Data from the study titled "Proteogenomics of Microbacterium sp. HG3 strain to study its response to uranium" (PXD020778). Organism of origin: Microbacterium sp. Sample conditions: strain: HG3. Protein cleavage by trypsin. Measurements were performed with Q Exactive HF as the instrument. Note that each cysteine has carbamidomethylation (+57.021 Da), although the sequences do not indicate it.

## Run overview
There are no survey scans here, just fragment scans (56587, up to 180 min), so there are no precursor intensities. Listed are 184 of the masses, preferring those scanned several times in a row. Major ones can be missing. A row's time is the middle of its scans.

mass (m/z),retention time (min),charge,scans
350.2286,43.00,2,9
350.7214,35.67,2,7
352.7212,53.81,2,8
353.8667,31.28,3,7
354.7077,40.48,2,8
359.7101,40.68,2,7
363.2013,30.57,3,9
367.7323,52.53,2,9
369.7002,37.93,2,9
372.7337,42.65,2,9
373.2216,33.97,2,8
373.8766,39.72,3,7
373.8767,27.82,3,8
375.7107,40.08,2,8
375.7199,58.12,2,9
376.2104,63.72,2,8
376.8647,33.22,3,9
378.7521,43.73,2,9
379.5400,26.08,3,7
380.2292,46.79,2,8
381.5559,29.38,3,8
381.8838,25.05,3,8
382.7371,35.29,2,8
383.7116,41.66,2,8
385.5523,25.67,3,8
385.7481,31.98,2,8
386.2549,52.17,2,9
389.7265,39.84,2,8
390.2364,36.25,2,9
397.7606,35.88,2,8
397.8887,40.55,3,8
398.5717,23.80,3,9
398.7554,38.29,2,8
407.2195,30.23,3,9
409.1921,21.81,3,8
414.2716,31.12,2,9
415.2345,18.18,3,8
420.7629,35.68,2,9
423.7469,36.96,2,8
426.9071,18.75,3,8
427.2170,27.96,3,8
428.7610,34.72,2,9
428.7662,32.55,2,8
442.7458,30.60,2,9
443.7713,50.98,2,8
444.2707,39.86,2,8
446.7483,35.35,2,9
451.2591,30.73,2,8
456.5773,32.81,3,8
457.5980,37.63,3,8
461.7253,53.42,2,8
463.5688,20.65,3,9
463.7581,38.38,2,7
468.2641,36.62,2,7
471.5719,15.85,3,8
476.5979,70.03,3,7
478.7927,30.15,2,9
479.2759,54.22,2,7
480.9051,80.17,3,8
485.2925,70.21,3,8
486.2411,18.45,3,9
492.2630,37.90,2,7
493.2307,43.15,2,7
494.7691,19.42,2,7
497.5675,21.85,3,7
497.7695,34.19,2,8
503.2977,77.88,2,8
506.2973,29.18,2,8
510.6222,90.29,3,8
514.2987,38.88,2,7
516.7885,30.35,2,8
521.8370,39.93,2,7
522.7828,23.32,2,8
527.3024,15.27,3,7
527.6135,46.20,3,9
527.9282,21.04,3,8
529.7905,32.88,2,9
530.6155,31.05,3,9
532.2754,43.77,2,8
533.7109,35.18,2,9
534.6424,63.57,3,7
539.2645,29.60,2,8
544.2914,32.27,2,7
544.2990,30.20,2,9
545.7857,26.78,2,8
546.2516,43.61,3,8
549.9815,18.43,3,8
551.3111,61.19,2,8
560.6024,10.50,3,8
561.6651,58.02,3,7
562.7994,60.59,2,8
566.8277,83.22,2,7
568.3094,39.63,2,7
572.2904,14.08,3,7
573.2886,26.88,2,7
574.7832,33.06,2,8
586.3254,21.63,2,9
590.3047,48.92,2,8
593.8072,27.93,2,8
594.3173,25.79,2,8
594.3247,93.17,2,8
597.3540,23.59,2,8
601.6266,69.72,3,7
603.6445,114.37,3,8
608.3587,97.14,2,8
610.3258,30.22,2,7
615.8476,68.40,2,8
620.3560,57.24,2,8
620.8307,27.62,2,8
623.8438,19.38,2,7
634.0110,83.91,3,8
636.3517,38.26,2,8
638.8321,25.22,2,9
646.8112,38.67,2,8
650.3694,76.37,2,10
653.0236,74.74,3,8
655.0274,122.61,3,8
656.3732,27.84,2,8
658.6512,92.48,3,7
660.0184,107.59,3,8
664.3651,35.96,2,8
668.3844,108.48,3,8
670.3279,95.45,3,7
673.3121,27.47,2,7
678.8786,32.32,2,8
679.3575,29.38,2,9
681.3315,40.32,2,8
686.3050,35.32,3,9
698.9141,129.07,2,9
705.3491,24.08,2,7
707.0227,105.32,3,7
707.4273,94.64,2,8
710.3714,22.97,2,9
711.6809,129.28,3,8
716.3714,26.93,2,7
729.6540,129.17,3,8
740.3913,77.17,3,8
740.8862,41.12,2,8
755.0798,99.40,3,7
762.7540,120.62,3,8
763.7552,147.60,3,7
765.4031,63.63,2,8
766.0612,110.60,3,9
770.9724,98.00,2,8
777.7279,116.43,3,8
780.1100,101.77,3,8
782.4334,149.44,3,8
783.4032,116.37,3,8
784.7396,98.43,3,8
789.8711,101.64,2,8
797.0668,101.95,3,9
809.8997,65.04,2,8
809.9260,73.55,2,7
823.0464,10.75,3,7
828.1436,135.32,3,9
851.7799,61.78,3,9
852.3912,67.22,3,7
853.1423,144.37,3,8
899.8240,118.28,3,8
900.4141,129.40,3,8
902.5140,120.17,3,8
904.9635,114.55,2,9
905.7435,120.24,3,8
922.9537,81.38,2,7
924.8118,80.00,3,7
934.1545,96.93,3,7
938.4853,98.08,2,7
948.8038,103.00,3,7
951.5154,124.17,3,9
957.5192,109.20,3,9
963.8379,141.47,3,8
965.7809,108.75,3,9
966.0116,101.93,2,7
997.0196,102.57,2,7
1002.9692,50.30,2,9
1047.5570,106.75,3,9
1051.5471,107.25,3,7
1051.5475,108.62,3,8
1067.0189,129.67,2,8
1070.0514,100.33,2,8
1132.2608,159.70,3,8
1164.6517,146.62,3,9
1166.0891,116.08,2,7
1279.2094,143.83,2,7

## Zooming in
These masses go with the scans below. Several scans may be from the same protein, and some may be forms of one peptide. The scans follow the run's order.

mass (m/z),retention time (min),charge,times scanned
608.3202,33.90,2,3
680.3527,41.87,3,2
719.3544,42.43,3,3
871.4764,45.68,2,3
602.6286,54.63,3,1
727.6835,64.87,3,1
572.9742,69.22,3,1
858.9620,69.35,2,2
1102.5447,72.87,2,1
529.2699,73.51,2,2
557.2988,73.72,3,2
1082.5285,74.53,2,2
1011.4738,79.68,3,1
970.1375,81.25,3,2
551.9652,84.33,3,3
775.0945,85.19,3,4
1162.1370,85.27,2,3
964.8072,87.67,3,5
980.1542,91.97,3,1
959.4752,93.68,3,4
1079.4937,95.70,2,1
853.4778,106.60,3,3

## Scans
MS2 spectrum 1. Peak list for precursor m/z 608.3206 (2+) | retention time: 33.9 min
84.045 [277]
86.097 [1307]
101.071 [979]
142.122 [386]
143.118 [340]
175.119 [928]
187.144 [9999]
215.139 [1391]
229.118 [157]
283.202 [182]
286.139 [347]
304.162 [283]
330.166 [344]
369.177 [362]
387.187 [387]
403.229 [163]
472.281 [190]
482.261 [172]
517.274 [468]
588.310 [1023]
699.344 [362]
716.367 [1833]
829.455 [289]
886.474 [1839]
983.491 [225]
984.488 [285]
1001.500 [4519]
Possible identities:
#1 TIDGLQANVER (95%)
Peak annotations: 84.045 [imm. E-H2O], 86.097 [imm. L/I], 101.071 [imm. Q], 175.119 [y1], 187.144 [a2], 215.139 [b2], 229.118 [internal ID], 286.139 [internal IDG], 304.162 [y2], 330.166 [b3], 369.177 [b4-H2O], 387.187 [b4], 403.229 [y3], 482.261 [b5-H2O], 517.274 [y4], 588.310 [y5], 699.344 [y6-NH3], 716.367 [y6], 829.455 [y7], 886.474 [y8], 983.491 [y9-H2O], 1001.500 [y9]

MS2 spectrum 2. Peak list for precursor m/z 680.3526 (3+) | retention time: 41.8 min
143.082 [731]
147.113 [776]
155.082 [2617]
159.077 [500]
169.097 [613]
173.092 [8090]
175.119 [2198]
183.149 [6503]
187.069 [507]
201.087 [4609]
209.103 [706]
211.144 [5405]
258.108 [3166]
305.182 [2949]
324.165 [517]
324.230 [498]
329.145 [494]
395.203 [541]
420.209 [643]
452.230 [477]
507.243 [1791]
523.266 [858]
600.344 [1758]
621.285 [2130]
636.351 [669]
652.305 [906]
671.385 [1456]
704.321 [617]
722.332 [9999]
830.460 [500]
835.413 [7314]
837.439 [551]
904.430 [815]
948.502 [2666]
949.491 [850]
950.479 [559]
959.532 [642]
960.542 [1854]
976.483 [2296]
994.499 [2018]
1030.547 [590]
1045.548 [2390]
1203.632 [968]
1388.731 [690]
Possible identities:
#1 AEGASVHAIGTPLITNSDGTK (99%)
Peak annotations: 147.113 [y1], 159.077 [internal AS], 173.092 [a2], 183.149 [internal PL-CO], 201.087 [b2], 209.103 [internal HA], 211.144 [internal PL], 258.108 [b3], 305.182 [y3], 324.165 [internal SVH], 324.230 [internal PLI], 329.145 [b4], 395.203 [internal ASVH], 420.209 [y4], 507.243 [y5], 621.285 [y6], 652.305 [b7], 704.321 [y7-H2O], 722.332 [y7], 835.413 [y8], 948.502 [y9], 976.483 [b11-H2O], 994.499 [b11], 1045.548 [y10], 1203.632 [y12]

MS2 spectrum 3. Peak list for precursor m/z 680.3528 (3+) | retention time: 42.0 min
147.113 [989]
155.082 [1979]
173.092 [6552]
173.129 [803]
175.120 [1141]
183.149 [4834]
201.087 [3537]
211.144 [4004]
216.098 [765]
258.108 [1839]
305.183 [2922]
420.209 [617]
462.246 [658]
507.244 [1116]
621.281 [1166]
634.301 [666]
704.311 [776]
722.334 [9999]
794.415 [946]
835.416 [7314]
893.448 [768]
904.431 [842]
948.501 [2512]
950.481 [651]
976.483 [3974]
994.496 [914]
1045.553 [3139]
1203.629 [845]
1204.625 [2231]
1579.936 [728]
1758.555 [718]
Same precursor as scan 2 and at about the same time. Shared peaks include that scan's y4, y5, y6, y7, y8, y9, y10 and y12.
Possible identities:
#1 AEGASVHAIGTPLITNSDGTK (99%)
Peak annotations: 147.113 [y1], 173.092 [a2], 183.149 [internal PL-CO], 201.087 [b2], 211.144 [internal PL], 216.098 [internal TN], 258.108 [b3], 305.183 [y3], 420.209 [y4], 507.244 [y5], 621.281 [y6], 634.301 [b7-H2O], 722.334 [y7], 835.416 [y8], 893.448 [b10], 948.501 [y9], 976.483 [b11-H2O], 994.496 [b11], 1045.553 [y10], 1203.629 [y12], 1204.625 [b13]

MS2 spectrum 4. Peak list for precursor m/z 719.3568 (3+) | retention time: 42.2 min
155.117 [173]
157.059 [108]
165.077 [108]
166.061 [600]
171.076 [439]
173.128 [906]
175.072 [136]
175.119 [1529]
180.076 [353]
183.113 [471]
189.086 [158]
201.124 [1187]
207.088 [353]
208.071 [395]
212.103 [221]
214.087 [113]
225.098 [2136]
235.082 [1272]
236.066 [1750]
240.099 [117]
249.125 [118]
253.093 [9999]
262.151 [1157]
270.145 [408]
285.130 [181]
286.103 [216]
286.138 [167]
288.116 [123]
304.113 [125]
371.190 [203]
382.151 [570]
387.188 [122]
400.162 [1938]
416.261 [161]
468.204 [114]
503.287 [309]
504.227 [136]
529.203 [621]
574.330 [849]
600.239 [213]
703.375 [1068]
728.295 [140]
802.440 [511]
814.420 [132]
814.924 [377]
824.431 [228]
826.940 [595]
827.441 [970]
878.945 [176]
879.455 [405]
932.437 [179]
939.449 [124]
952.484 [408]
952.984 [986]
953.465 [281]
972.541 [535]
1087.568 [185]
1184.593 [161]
Possible identities:
#1 DHFEAQANRDGLVEASGALR (99%)
Peak annotations: 175.119 [y1], 225.098 [a2], 235.082 [b2-H2O], 253.093 [b2], 286.138 [internal DGL], 288.116 [internal EAS], 382.151 [b3-H2O], 387.188 [internal VEAS], 400.162 [b3], 416.261 [y4], 503.287 [y5], 529.203 [b4], 574.330 [y6], 600.239 [b5], 703.375 [y7], 728.295 [b6], 802.440 [y8], 814.420 [y16++], 878.945 [y17++], 952.484 [y18++], 972.541 [y10], 1087.568 [y11]

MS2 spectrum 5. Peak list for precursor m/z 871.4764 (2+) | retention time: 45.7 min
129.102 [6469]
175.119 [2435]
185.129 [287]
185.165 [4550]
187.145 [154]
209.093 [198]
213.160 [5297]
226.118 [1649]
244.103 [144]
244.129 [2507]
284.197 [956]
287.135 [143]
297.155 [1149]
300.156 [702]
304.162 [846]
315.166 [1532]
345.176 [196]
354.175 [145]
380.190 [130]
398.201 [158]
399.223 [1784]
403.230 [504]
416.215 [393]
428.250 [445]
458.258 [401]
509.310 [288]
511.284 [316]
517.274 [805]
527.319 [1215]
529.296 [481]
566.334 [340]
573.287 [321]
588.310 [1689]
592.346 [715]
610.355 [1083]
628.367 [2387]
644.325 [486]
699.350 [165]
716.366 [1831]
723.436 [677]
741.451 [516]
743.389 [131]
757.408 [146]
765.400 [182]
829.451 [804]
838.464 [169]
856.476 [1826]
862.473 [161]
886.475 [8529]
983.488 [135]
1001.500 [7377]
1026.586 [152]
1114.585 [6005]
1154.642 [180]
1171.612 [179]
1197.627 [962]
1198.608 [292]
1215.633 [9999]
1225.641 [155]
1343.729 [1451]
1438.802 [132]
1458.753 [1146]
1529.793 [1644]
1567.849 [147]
Relative to scan 1, the neutral mass is about 526.31 Da heavier. Shared peaks include scan 1's y2, y3, y4, y5, y6, y7, y8 and y9. Shifted by that mass: scan 1's b2 to 741.451 (b7 here), b3 to 856.476 (b8 here).
Possible identities:
#1 VLADKTIDGLQANVER (99%)
Peak annotations: 175.119 [y1], 185.129 [internal LA], 185.165 [a2], 213.160 [b2], 244.129 [internal DK], 284.197 [b3], 287.135 [y2-NH3], 300.156 [internal LAD], 304.162 [y2], 315.166 [internal ADK], 345.176 [internal DKT], 399.223 [b4], 403.230 [y3], 416.215 [internal ADKT], 428.250 [internal LADK], 458.258 [internal DKTI], 509.310 [b5-H2O], 517.274 [y4], 527.319 [b5], 588.310 [y5], 610.355 [b6-H2O], 628.367 [b6], 716.366 [y6], 723.436 [b7-H2O], 741.451 [b7], 765.400 [y14++], 829.451 [y7], 838.464 [b8-H2O], 856.476 [b8], 862.473 [prec-H2O++], 886.475 [y8], 983.488 [y9-H2O], 1001.500 [y9], 1026.586 [b10], 1114.585 [y10], 1154.642 [b11], 1197.627 [y11-H2O], 1198.608 [y11-NH3], 1215.633 [y11], 1343.729 [y12], 1438.802 [b14], 1458.753 [y13], 1529.793 [y14]

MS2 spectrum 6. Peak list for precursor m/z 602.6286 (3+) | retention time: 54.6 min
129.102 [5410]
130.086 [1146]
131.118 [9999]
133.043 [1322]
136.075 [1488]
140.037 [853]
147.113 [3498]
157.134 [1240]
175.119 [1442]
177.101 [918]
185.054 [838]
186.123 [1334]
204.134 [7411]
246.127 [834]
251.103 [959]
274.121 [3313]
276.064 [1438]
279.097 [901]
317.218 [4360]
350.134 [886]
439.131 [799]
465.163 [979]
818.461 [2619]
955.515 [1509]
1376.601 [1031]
Possible identities:
#1 LCDYADLHSSDVIIGK (90%)
Peak annotations: 129.102 [y1-H2O], 130.086 [y1-NH3], 133.043 [imm. C(cam)], 136.075 [imm. Y], 147.113 [y1], 186.123 [y2-H2O], 204.134 [y2], 246.127 [a2], 251.103 [internal DY-CO], 274.121 [b2], 276.064 [internal CD], 279.097 [internal DY], 317.218 [y3], 350.134 [internal DYA], 439.131 [internal CDY], 465.163 [internal DYAD], 818.461 [y8], 955.515 [y9]

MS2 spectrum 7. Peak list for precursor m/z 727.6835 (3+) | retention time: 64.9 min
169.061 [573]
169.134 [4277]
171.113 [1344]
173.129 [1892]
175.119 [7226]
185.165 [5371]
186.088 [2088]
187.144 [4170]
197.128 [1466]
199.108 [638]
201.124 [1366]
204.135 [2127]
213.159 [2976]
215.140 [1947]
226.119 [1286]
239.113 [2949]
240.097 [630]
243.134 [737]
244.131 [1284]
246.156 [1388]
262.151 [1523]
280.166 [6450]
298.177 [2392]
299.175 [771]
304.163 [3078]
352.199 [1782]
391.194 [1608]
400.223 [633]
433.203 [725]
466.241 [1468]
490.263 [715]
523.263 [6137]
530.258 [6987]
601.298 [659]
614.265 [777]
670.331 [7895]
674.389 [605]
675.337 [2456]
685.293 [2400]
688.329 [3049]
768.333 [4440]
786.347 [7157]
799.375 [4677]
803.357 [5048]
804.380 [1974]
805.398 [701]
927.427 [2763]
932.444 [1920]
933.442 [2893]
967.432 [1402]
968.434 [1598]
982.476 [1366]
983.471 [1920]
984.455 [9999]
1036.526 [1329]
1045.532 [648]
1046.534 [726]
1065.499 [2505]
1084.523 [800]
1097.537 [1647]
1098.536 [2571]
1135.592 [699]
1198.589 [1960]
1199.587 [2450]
Possible identities:
#1 THLM(ox)DATPVTLGQEFGGYAR isolated at M+1 (90%)
Peak annotations: 169.134 [internal PV-CO], 171.113 [internal LG], 173.129 [internal VT-CO], 175.119 [y1], 186.088 [internal GQ], 187.144 [internal TL-CO], 197.128 [internal PV], 199.108 [internal TP], 201.124 [internal VT], 215.140 [internal TL], 239.113 [b2], 246.156 [y2], 280.166 [internal TPV-H2O], 298.177 [internal TPV], 352.199 [b3], 433.203 [b8-H2O++], 466.241 [y4], 523.263 [y5], 614.265 [b5], 670.331 [y6], 685.293 [b6], 768.333 [b7-H2O], 786.347 [b7], 799.375 [y7], 927.427 [y8], 967.432 [y9-NH3], 968.434 [y9-NH3 iso1], 982.476 [b9], 983.471 [b9 iso1], 984.455 [y9], 1065.499 [b10-H2O], 1097.537 [y10], 1098.536 [y10 iso1], 1198.589 [y11], 1199.587 [y11 iso1]

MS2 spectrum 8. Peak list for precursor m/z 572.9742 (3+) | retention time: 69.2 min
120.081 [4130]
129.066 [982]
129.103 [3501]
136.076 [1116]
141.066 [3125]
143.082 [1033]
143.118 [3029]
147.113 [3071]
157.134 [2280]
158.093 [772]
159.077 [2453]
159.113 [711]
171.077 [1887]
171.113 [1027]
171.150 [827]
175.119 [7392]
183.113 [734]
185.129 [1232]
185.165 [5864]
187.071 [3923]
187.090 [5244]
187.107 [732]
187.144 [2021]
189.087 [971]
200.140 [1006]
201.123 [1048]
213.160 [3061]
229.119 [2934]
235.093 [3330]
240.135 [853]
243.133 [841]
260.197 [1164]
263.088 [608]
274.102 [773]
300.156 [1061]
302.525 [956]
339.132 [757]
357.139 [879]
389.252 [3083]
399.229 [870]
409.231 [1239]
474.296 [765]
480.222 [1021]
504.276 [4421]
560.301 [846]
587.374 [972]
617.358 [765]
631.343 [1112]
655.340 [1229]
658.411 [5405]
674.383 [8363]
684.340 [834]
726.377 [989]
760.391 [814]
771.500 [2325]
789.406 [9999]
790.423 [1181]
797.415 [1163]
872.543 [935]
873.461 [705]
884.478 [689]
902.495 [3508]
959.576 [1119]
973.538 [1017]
Possible identities:
#1 VLTSGGASAAIDGIDTLR (99%)
Peak annotations: 158.093 [y1-NH3], 175.119 [y1], 185.165 [a2], 213.160 [b2], 300.156 [internal AID], 389.252 [y3], 504.276 [y4], 617.358 [y5], 655.340 [b8-H2O], 674.383 [y6], 726.377 [b9-H2O], 789.406 [y7], 797.415 [b10-H2O], 884.478 [y8-H2O], 902.495 [y8], 973.538 [y9]
Apparently also in the isolation window: ADSTLALDVLK, charge 2, m/z 573.32; its peaks: 147.113 [y1], 187.071 [b2], 260.197 [y2], 274.102 [b3], 474.296 [y4], 587.374 [y5], 658.411 [y6], 771.500 [y7], 872.543 [y8], 959.576 [y9]

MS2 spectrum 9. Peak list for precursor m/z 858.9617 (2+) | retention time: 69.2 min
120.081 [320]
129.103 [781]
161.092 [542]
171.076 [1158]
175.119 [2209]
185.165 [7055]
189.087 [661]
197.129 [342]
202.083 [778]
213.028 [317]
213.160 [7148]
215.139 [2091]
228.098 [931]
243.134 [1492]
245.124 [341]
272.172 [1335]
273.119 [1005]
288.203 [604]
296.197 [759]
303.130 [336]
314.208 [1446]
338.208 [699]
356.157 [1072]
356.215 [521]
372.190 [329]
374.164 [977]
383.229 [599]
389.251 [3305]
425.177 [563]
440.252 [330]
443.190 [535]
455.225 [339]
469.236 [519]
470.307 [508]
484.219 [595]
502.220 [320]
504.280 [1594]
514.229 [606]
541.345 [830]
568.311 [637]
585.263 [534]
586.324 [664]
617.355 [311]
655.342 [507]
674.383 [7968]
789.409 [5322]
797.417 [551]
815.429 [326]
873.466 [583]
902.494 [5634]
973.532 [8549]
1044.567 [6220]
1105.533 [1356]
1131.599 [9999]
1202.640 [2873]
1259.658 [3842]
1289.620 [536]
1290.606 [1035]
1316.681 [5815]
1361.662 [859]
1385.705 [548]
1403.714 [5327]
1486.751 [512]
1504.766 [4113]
The same neutral mass as scan 8, in a different charge state and at about the same time. Shared peaks include scan 8's b2, y1, y3, y4, y6, y7, y8 and y9.
Possible identities:
#1 VLTSGGASAAIDGIDTLR (99%)
Peak annotations: 161.092 [internal TS-CO], 171.076 [internal TS-H2O], 175.119 [y1], 185.165 [a2], 189.087 [internal TS], 197.129 [internal LT-H2O], 202.083 [internal SGG], 213.160 [b2], 215.139 [internal LT], 273.119 [internal SGGA], 288.203 [y2], 296.197 [b3-H2O], 303.130 [internal TSGG], 314.208 [b3], 383.229 [b4-H2O], 389.251 [y3], 440.252 [b5-H2O], 504.280 [y4], 568.311 [b7-H2O], 586.324 [b7], 655.342 [b8-H2O], 674.383 [y6], 789.409 [y7], 797.417 [b10-H2O], 815.429 [b10], 902.494 [y8], 973.532 [y9], 1044.567 [y10], 1131.599 [y11], 1202.640 [y12], 1259.658 [y13], 1316.681 [y14], 1385.705 [y15-H2O], 1403.714 [y15], 1486.751 [y16-H2O], 1504.766 [y16]

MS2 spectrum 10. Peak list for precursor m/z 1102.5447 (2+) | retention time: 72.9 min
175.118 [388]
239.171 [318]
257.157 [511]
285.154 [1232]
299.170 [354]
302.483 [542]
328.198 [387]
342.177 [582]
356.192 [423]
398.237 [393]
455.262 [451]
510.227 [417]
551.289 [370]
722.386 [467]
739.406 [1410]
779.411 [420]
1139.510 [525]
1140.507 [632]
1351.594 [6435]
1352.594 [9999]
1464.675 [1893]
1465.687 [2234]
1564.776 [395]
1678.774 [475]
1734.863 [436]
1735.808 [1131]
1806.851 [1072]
Possible identities: unassigned
Some peaks fit a peptide that may have been co-isolated: IAGGVAGNVIPDACEVEVNYR, charge 2, m/z 1102.05; its peaks: 175.118 [y1], 299.170 [b4], 398.237 [b5], 739.406 [b9], 1139.510 [y9], 1351.594 [y11], 1464.675 [y12]

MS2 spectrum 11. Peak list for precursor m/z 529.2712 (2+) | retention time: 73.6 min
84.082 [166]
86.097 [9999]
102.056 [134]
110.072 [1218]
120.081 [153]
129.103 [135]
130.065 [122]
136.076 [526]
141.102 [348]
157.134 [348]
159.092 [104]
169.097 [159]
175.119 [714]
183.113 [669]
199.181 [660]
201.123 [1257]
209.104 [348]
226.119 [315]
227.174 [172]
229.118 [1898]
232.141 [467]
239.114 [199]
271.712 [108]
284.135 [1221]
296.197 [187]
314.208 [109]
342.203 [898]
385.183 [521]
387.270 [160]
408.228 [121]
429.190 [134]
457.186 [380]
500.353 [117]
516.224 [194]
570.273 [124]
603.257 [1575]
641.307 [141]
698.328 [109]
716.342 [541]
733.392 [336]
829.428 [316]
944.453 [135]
Possible identities:
#1 LDLLSMTHAG (99%)
Peak annotations: 86.097 [imm. L/I], 110.072 [imm. H], 199.181 [internal LL-CO], 201.123 [a2], 209.104 [internal HA], 227.174 [internal LL], 229.118 [b2], 239.114 [internal TH], 284.135 [y3], 314.208 [a3], 342.203 [b3], 385.183 [y4], 457.186 [internal SMTH], 516.224 [y5], 603.257 [y6], 698.328 [y7-H2O], 716.342 [y7], 829.428 [y8], 944.453 [y9]

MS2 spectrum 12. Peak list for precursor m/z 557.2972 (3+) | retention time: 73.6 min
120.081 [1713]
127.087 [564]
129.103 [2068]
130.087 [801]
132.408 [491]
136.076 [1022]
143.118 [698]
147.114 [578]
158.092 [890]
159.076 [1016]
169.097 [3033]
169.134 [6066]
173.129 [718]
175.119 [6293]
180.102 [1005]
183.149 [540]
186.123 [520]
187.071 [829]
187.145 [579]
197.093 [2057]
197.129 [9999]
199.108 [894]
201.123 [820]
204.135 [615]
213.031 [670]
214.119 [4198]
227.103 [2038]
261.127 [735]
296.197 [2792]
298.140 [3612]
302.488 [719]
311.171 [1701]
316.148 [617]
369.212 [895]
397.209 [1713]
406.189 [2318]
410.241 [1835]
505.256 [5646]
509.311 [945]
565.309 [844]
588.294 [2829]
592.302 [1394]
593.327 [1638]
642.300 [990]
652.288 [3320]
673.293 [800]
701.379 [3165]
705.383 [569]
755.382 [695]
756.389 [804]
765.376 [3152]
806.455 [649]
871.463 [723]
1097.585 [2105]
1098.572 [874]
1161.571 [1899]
Possible identities:
#1 VNPVVPEAVLM(ox)VCAR (99%)
Peak annotations: 158.092 [y1-NH3], 175.119 [y1], 186.123 [a2], 197.093 [b2-NH3], 214.119 [b2], 296.197 [internal PVV], 298.140 [internal PEA], 311.171 [b3], 397.209 [internal VPEA], 406.189 [y3], 410.241 [b4], 505.256 [y4], 509.311 [b5], 588.294 [y5-CH4SO], 593.327 [internal PVVPEA], 652.288 [y5], 701.379 [y6-CH4SO], 765.376 [y6], 806.455 [b8], 1097.585 [y10-CH4SO], 1161.571 [y10]

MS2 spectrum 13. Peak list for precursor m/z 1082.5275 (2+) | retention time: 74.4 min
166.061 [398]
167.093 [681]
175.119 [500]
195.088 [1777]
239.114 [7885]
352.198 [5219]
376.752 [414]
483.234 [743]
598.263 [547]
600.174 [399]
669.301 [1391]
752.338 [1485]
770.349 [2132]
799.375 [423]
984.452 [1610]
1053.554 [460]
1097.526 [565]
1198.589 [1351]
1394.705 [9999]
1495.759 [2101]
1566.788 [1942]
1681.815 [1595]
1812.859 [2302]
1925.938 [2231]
Possible identities:
#1 THLMDATPVTLGQEFGGYAR (99%)
Peak annotations: 175.119 [y1], 239.114 [b2], 352.198 [b3], 483.234 [b4], 598.263 [b5], 669.301 [b6], 752.338 [b7-H2O], 770.349 [b7], 799.375 [y7], 984.452 [y9], 1097.526 [y10], 1198.589 [y11], 1394.705 [y13], 1495.759 [y14], 1566.788 [y15], 1681.815 [y16], 1812.859 [y17], 1925.938 [y18]

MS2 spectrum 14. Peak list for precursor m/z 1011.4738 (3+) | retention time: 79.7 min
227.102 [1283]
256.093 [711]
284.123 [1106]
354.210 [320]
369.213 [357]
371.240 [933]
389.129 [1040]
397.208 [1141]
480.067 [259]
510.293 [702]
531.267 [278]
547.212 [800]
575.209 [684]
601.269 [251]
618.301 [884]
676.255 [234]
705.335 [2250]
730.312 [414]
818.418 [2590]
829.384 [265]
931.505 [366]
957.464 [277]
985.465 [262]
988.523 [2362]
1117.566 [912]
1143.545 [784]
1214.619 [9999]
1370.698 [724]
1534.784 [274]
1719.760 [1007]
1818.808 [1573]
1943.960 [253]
Possible identities:
#1 GTDDWTSAGVVSHGEYGVPEGLISSCPVR (99%)
Peak annotations: 227.102 [internal PE], 256.093 [b3-H2O], 284.123 [internal PEG], 354.210 [y3-NH3], 371.240 [y3], 389.129 [b4], 397.208 [internal PEGL], 510.293 [internal PEGLI], 531.267 [y4], 547.212 [a5], 575.209 [b5], 601.269 [y5-NH3], 618.301 [y5], 676.255 [b6], 705.335 [y6], 818.418 [y7], 931.505 [y8], 988.523 [y9], 1117.566 [y10], 1214.619 [y11], 1370.698 [y13]

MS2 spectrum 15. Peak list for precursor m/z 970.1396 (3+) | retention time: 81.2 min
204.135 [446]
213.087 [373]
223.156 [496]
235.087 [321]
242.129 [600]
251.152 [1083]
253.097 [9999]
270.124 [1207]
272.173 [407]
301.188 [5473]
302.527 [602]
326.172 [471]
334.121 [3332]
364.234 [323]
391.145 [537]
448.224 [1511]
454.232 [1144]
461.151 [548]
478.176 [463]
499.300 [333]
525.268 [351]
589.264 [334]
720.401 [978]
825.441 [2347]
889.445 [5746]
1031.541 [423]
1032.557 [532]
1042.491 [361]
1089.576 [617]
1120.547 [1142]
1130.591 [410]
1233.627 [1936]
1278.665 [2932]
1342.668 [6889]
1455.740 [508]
Possible identities:
#1 WM(ox)GSGPNTGLGELHIPDLQPGSSIM(ox)PGK (90%)
Peak annotations: 204.135 [y2], 213.087 [internal PD], 223.156 [internal LH-CO], 251.152 [internal LH], 270.124 [b2-CH4SO], 301.188 [y3], 326.172 [internal IPD], 334.121 [b2], 364.234 [internal LHI], 391.145 [b3], 448.224 [y4], 454.232 [internal PDLQ], 478.176 [b4], 589.264 [internal PGSSIM(ox)], 889.445 [y9], 1031.541 [y20++], 1130.591 [y11], 1278.665 [y13-CH4SO], 1342.668 [y13], 1455.740 [y14]

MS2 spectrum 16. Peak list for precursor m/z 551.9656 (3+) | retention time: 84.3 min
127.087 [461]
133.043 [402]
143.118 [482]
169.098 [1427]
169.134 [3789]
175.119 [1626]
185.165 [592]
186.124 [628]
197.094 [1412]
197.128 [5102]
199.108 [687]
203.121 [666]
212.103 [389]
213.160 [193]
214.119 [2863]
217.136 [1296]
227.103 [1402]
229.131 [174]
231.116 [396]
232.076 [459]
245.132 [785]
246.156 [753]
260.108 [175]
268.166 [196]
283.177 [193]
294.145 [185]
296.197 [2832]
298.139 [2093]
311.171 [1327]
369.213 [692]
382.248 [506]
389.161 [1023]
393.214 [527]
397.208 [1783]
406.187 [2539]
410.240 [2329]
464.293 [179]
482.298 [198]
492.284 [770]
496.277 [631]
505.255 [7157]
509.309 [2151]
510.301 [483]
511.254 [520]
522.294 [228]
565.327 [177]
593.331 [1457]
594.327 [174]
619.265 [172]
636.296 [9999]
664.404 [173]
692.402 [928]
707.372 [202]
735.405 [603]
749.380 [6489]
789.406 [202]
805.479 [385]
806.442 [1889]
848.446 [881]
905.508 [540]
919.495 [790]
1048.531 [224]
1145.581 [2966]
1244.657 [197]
Against scan 12, the neutral mass is about 15.99 Da lighter. Recurring here: that scan's b2, b3, b4, b5, b8, y1, y3 and y4. Shifted by that mass: that scan's y5 to 636.296, y6 to 749.380, y10 to 1145.581.
Possible identities:
#1 VNPVVPEAVLMVCAR (99%)
Peak annotations: 133.043 [imm. C(cam)], 169.134 [internal PV-CO], 175.119 [y1], 185.165 [internal VL-CO], 186.124 [a2], 197.094 [b2-NH3], 197.128 [internal PV], 199.108 [internal PE-CO], 203.121 [internal MV-CO], 212.103 [internal NP], 213.160 [internal VL], 214.119 [b2], 217.136 [internal LM-CO], 227.103 [internal PE], 229.131 [y2-NH3], 231.116 [internal MV], 232.076 [internal CA], 245.132 [internal LM], 246.156 [y2], 260.108 [internal VC], 283.177 [a3], 294.145 [b3-NH3], 296.197 [internal PVV], 298.139 [internal PEA], 311.171 [b3], 382.248 [a4], 389.161 [y3-NH3], 393.214 [b4-NH3], 397.208 [internal VPEA], 406.187 [y3], 410.240 [b4], 492.284 [b5-NH3], 505.255 [y4], 509.309 [b5], 522.294 [internal PVVPE], 593.331 [internal PVVPEA], 619.265 [y5-NH3], 636.296 [y5], 735.405 [b7], 749.380 [y6], 806.442 [b8], 848.446 [y7], 905.508 [b9], 1048.531 [y9], 1145.581 [y10], 1244.657 [y11]

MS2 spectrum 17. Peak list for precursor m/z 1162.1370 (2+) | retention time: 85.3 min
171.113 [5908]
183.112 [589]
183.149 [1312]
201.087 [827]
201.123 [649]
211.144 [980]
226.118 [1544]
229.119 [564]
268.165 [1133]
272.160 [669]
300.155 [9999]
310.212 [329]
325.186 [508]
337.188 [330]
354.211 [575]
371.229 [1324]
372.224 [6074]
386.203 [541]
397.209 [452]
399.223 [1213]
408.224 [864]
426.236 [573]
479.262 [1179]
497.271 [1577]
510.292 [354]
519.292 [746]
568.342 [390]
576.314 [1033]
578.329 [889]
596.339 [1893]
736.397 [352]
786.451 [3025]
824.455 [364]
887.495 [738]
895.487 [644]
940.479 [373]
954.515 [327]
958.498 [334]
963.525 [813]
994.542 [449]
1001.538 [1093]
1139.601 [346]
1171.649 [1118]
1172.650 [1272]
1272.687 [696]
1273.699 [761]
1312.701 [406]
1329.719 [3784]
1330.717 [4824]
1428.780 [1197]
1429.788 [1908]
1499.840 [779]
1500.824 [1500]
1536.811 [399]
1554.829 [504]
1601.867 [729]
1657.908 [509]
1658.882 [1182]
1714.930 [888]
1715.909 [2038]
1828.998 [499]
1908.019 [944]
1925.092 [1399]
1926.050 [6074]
Possible identities:
#1 VAEVPLGGTAVGTGINTPLGFPQK (99%)
Peak annotations: 171.113 [b2], 183.149 [internal PL-CO], 201.087 [internal AE], 201.123 [internal EV-CO], 211.144 [internal PL], 226.118 [internal PQ], 229.119 [internal EV], 268.165 [internal PLG], 272.160 [a3], 300.155 [b3], 310.212 [internal VPL], 325.186 [internal PLGG], 354.211 [y3-H2O], 371.229 [a4], 372.224 [y3], 386.203 [internal TGIN], 397.209 [internal AEVP], 399.223 [b4], 426.236 [internal INTP], 497.271 [internal PLGGTA], 519.292 [y4], 576.314 [y5], 786.451 [y7], 824.455 [b9], 887.495 [y8], 895.487 [b10], 954.515 [y20-NH3++], 994.542 [b11], 1001.538 [y9], 1171.649 [y11], 1172.650 [y11 iso1], 1272.687 [y12], 1273.699 [y12 iso1], 1312.701 [y13-NH3], 1329.719 [y13], 1330.717 [y13 iso1], 1428.780 [y14], 1429.788 [y14 iso1], 1499.840 [y15], 1657.908 [y17], 1714.930 [y18], 1908.019 [y20-NH3]

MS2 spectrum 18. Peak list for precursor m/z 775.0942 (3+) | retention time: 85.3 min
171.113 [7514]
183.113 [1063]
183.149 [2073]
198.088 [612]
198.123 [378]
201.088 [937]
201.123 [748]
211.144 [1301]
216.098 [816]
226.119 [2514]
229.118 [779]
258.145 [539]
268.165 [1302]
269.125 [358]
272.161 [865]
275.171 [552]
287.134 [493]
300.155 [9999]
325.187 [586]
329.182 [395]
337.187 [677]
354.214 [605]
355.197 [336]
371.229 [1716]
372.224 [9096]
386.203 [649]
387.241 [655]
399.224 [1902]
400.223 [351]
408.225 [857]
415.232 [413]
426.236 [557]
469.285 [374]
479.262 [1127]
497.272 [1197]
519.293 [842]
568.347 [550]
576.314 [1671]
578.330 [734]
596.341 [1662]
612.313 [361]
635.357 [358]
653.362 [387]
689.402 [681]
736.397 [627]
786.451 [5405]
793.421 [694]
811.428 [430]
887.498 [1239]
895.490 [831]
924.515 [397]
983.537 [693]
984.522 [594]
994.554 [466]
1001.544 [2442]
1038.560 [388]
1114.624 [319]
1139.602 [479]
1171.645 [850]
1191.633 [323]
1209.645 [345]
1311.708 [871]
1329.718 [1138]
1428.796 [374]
The same neutral mass as scan 17, at another charge and at about the same time. Shared peaks include scan 17's y4, y5, y7, y8, y9, y11, y13 and y14.
Possible identities:
#1 VAEVPLGGTAVGTGINTPLGFPQK (99%)
Peak annotations: 171.113 [b2], 183.149 [internal PL-CO], 198.088 [internal NT-H2O], 198.123 [internal PQ-CO], 201.088 [internal AE], 201.123 [internal EV-CO], 211.144 [internal PL], 216.098 [internal NT], 226.119 [internal PQ], 229.118 [internal EV], 258.145 [y2-NH3], 268.165 [internal PLG], 272.161 [a3], 275.171 [y2], 287.134 [internal GGTA], 300.155 [b3], 325.187 [internal PLGG], 329.182 [internal INT], 354.214 [y3-H2O], 355.197 [y3-NH3], 371.229 [a4], 372.224 [y3], 386.203 [internal TGIN], 399.224 [b4], 415.232 [internal PLGF], 426.236 [internal INTP], 497.272 [internal PLGGTA], 519.293 [y4], 576.314 [y5], 689.402 [y6], 786.451 [y7], 887.498 [y8], 895.490 [b10], 983.537 [y9-H2O], 984.522 [y9-NH3], 994.554 [b11], 1001.544 [y9], 1114.624 [y10], 1171.645 [y11], 1191.633 [b14-H2O], 1209.645 [b14], 1311.708 [y13-H2O], 1329.718 [y13], 1428.796 [y14]

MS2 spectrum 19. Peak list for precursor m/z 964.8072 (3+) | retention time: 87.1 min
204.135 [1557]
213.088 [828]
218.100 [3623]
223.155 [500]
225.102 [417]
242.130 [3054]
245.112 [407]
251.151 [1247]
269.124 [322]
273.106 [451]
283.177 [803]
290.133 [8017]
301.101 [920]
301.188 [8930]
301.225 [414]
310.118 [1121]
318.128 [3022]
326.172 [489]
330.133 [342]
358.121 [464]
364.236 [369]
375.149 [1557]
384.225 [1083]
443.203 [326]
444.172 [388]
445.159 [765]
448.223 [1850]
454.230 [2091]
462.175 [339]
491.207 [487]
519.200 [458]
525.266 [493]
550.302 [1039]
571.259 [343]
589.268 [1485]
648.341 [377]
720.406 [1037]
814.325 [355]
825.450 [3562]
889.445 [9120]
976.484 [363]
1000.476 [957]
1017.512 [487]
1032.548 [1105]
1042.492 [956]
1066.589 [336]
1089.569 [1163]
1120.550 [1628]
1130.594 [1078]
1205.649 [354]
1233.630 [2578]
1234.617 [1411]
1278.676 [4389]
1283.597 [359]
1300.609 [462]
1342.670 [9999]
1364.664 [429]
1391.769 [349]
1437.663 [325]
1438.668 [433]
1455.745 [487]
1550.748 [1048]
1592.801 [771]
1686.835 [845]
Compared with scan 15, the neutral mass is about 16.00 Da lighter. Recurring here: scan 15's y2, y3, y4, y9, y11, y13 and y14. Moved by the same mass: scan 15's b2 to 318.128, b3 to 375.149, b4 to 462.175.
Possible identities:
#1 WMGSGPNTGLGELHIPDLQPGSSIM(ox)PGK (99%)
Peak annotations: 204.135 [y2], 213.088 [internal PD], 223.155 [internal LH-CO], 251.151 [internal LH], 269.124 [internal GPN], 283.177 [y3-H2O], 290.133 [a2], 301.188 [y3], 318.128 [b2], 326.172 [internal IPD], 364.236 [internal LHI], 375.149 [b3], 384.225 [y4-CH4SO], 444.172 [b4-H2O], 448.223 [y4], 454.230 [internal PDLQ], 462.175 [b4], 491.207 [a5], 519.200 [b5], 589.268 [internal PGSSIM(ox)], 648.341 [y6], 814.325 [b8-NH3], 825.450 [y9-CH4SO], 889.445 [y9], 1000.476 [y10-NH3], 1017.512 [y10], 1042.492 [b20-NH3++], 1066.589 [y11-CH4SO], 1130.594 [y11], 1278.676 [y13-CH4SO], 1300.609 [b13], 1342.670 [y13], 1364.664 [b27-H2O++], 1437.663 [b14], 1438.668 [b14 iso1], 1455.745 [y14], 1550.748 [b15], 1592.801 [y15]

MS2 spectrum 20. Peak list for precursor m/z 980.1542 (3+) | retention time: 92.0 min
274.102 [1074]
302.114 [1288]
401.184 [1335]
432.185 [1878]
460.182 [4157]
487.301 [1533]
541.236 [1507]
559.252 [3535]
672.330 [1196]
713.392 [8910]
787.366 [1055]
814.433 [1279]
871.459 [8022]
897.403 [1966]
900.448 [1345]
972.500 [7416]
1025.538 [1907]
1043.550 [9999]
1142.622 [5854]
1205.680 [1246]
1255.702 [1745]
Possible identities:
#1 SADWVIDLGPEGGSGGGQIVATGTPEQIAR (90%)
Peak annotations: 274.102 [b3], 302.114 [internal DW], 401.184 [internal DWV], 432.185 [a4], 460.182 [b4], 487.301 [y4], 541.236 [b5-H2O], 559.252 [b5], 672.330 [b6], 713.392 [y6], 787.366 [b7], 814.433 [y7], 871.459 [y8], 900.448 [b8], 972.500 [y9], 1025.538 [y10-H2O], 1043.550 [y10], 1142.622 [y11], 1255.702 [y12]

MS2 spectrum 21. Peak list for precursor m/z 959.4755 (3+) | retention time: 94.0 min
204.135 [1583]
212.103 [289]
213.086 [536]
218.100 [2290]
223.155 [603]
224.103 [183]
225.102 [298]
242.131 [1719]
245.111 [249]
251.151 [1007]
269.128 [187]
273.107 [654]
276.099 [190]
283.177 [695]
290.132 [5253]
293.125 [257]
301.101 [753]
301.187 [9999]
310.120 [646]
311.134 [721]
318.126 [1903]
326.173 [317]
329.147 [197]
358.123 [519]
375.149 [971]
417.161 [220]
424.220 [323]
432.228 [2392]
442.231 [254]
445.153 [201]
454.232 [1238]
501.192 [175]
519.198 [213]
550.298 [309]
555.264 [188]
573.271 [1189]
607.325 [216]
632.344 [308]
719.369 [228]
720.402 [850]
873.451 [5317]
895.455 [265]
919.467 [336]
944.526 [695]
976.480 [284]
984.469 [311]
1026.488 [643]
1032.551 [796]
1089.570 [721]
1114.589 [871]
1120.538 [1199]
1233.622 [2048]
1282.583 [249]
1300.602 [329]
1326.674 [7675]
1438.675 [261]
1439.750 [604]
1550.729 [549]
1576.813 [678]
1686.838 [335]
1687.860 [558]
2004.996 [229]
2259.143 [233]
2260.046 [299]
Against scan 19, this peptide measures about 16.00 Da lighter. The peaks in common include scan 19's b2, b3, b5, b13, b15, y2 and y3. Shifted by that mass: that scan's y4 to 432.228, y6 to 632.344, y9 to 873.451, y11 to 1114.589, y13 to 1326.674.
Possible identities:
#1 WMGSGPNTGLGELHIPDLQPGSSIMPGK (90%)
Peak annotations: 204.135 [y2], 212.103 [internal PN], 213.086 [internal PD], 223.155 [internal LH-CO], 251.151 [internal LH], 276.099 [internal MGS], 283.177 [y3-H2O], 290.132 [a2], 301.187 [y3], 318.126 [b2], 326.173 [internal IPD], 329.147 [internal PGSS], 375.149 [b3], 432.228 [y4], 442.231 [internal PGSSI], 454.232 [internal PDLQ], 501.192 [b5-H2O], 519.198 [b5], 573.271 [internal PGSSIM], 632.344 [y6], 719.369 [y7], 873.451 [y9], 1114.589 [y11], 1282.583 [b13-H2O], 1300.602 [b13], 1326.674 [y13], 1439.750 [y14], 1550.729 [b15], 1576.813 [y15]

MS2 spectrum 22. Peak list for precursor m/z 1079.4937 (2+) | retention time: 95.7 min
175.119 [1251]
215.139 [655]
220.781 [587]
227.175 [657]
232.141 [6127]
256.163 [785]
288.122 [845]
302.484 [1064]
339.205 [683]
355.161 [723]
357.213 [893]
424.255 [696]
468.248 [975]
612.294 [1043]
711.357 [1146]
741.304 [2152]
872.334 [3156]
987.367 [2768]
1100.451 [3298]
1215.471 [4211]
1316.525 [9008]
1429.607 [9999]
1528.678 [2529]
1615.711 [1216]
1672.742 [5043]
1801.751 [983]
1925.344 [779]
Possible identities:
#1 AAITEGSVLTDLDMSCFDGR (99%)
Peak annotations: 175.119 [y1], 215.139 [internal IT], 232.141 [y2], 256.163 [b3], 339.205 [b4-H2O], 357.213 [b4], 468.248 [b5-H2O], 612.294 [b7-H2O], 741.304 [y6], 872.334 [y7], 987.367 [y8], 1100.451 [y9], 1215.471 [y10], 1316.525 [y11], 1429.607 [y12], 1528.678 [y13], 1615.711 [y14], 1672.742 [y15]

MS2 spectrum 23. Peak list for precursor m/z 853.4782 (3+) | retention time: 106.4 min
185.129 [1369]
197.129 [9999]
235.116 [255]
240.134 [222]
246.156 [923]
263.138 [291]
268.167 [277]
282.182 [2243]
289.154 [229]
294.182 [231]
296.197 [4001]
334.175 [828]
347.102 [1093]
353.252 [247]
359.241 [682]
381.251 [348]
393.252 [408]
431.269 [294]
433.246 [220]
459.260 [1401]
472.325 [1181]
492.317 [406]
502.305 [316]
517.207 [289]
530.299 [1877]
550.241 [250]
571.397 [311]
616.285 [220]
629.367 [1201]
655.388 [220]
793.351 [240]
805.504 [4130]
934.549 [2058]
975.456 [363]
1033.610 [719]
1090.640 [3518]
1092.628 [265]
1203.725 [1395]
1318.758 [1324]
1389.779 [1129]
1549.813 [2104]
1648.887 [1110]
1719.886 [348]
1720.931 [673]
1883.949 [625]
Possible identities:
#1 AIPVPVVYAVCADLGVEPHVLLAR (99%)
Peak annotations: 185.129 [b2], 197.129 [internal PV], 246.156 [y2], 263.138 [internal VY], 282.182 [b3], 294.182 [internal PVP], 296.197 [internal VPV], 334.175 [internal VYA], 347.102 [internal CAD], 359.241 [y3], 381.251 [b4], 393.252 [internal PVPV], 433.246 [internal VVYA], 459.260 [y8-NH3++], 472.325 [y4], 492.317 [internal PVPVV], 530.299 [internal PVVYA], 571.397 [y5], 629.367 [internal PVVYAV], 805.504 [y7], 934.549 [y8], 1033.610 [y9], 1090.640 [y10], 1203.725 [y11], 1318.758 [y12], 1389.779 [y13], 1549.813 [y14], 1648.887 [y15]

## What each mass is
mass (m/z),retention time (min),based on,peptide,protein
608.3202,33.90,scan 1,TIDGLQANVER,fumC
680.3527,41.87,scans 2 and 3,AEGASVHAIGTPLITNSDGTK,-
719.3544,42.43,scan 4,DHFEAQANRDGLVEASGALR,fumC
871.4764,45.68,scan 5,VLADKTIDGLQANVER,fumC
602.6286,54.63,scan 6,LCDYADLHSSDVIIGK,-
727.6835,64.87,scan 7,THLM(ox)DATPVTLGQEFGGYAR isolated at M+1,fumC
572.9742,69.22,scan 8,VLTSGGASAAIDGIDTLR,-
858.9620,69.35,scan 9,VLTSGGASAAIDGIDTLR,-
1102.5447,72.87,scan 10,no label,-
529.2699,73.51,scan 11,LDLLSMTHAG,a variant or close relative of fumC
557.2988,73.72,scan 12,VNPVVPEAVLM(ox)VCAR,fumC
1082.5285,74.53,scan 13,THLMDATPVTLGQEFGGYAR,fumC
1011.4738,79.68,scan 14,GTDDWTSAGVVSHGEYGVPEGLISSCPVR,-
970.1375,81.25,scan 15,WM(ox)GSGPNTGLGELHIPDLQPGSSIM(ox)PGK,fumC
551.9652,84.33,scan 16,VNPVVPEAVLMVCAR,fumC
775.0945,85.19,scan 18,VAEVPLGGTAVGTGINTPLGFPQK,fumC
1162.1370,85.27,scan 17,VAEVPLGGTAVGTGINTPLGFPQK,fumC
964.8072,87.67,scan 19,WMGSGPNTGLGELHIPDLQPGSSIM(ox)PGK,fumC
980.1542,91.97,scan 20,SADWVIDLGPEGGSGGGQIVATGTPEQIAR,-
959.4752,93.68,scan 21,WMGSGPNTGLGELHIPDLQPGSSIMPGK,fumC
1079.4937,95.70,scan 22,AAITEGSVLTDLDMSCFDGR,-
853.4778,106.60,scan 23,AIPVPVVYAVCADLGVEPHVLLAR,-

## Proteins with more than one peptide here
- Scans 1, 4, 5, 7, 11, 12, 13, 15, 16, 17, 18, 19 and 21: 8 peptides of Fumarate hydratase class II (fumC, A0AAD3X3T4, Microbacterium maritypicum) or of its close relatives.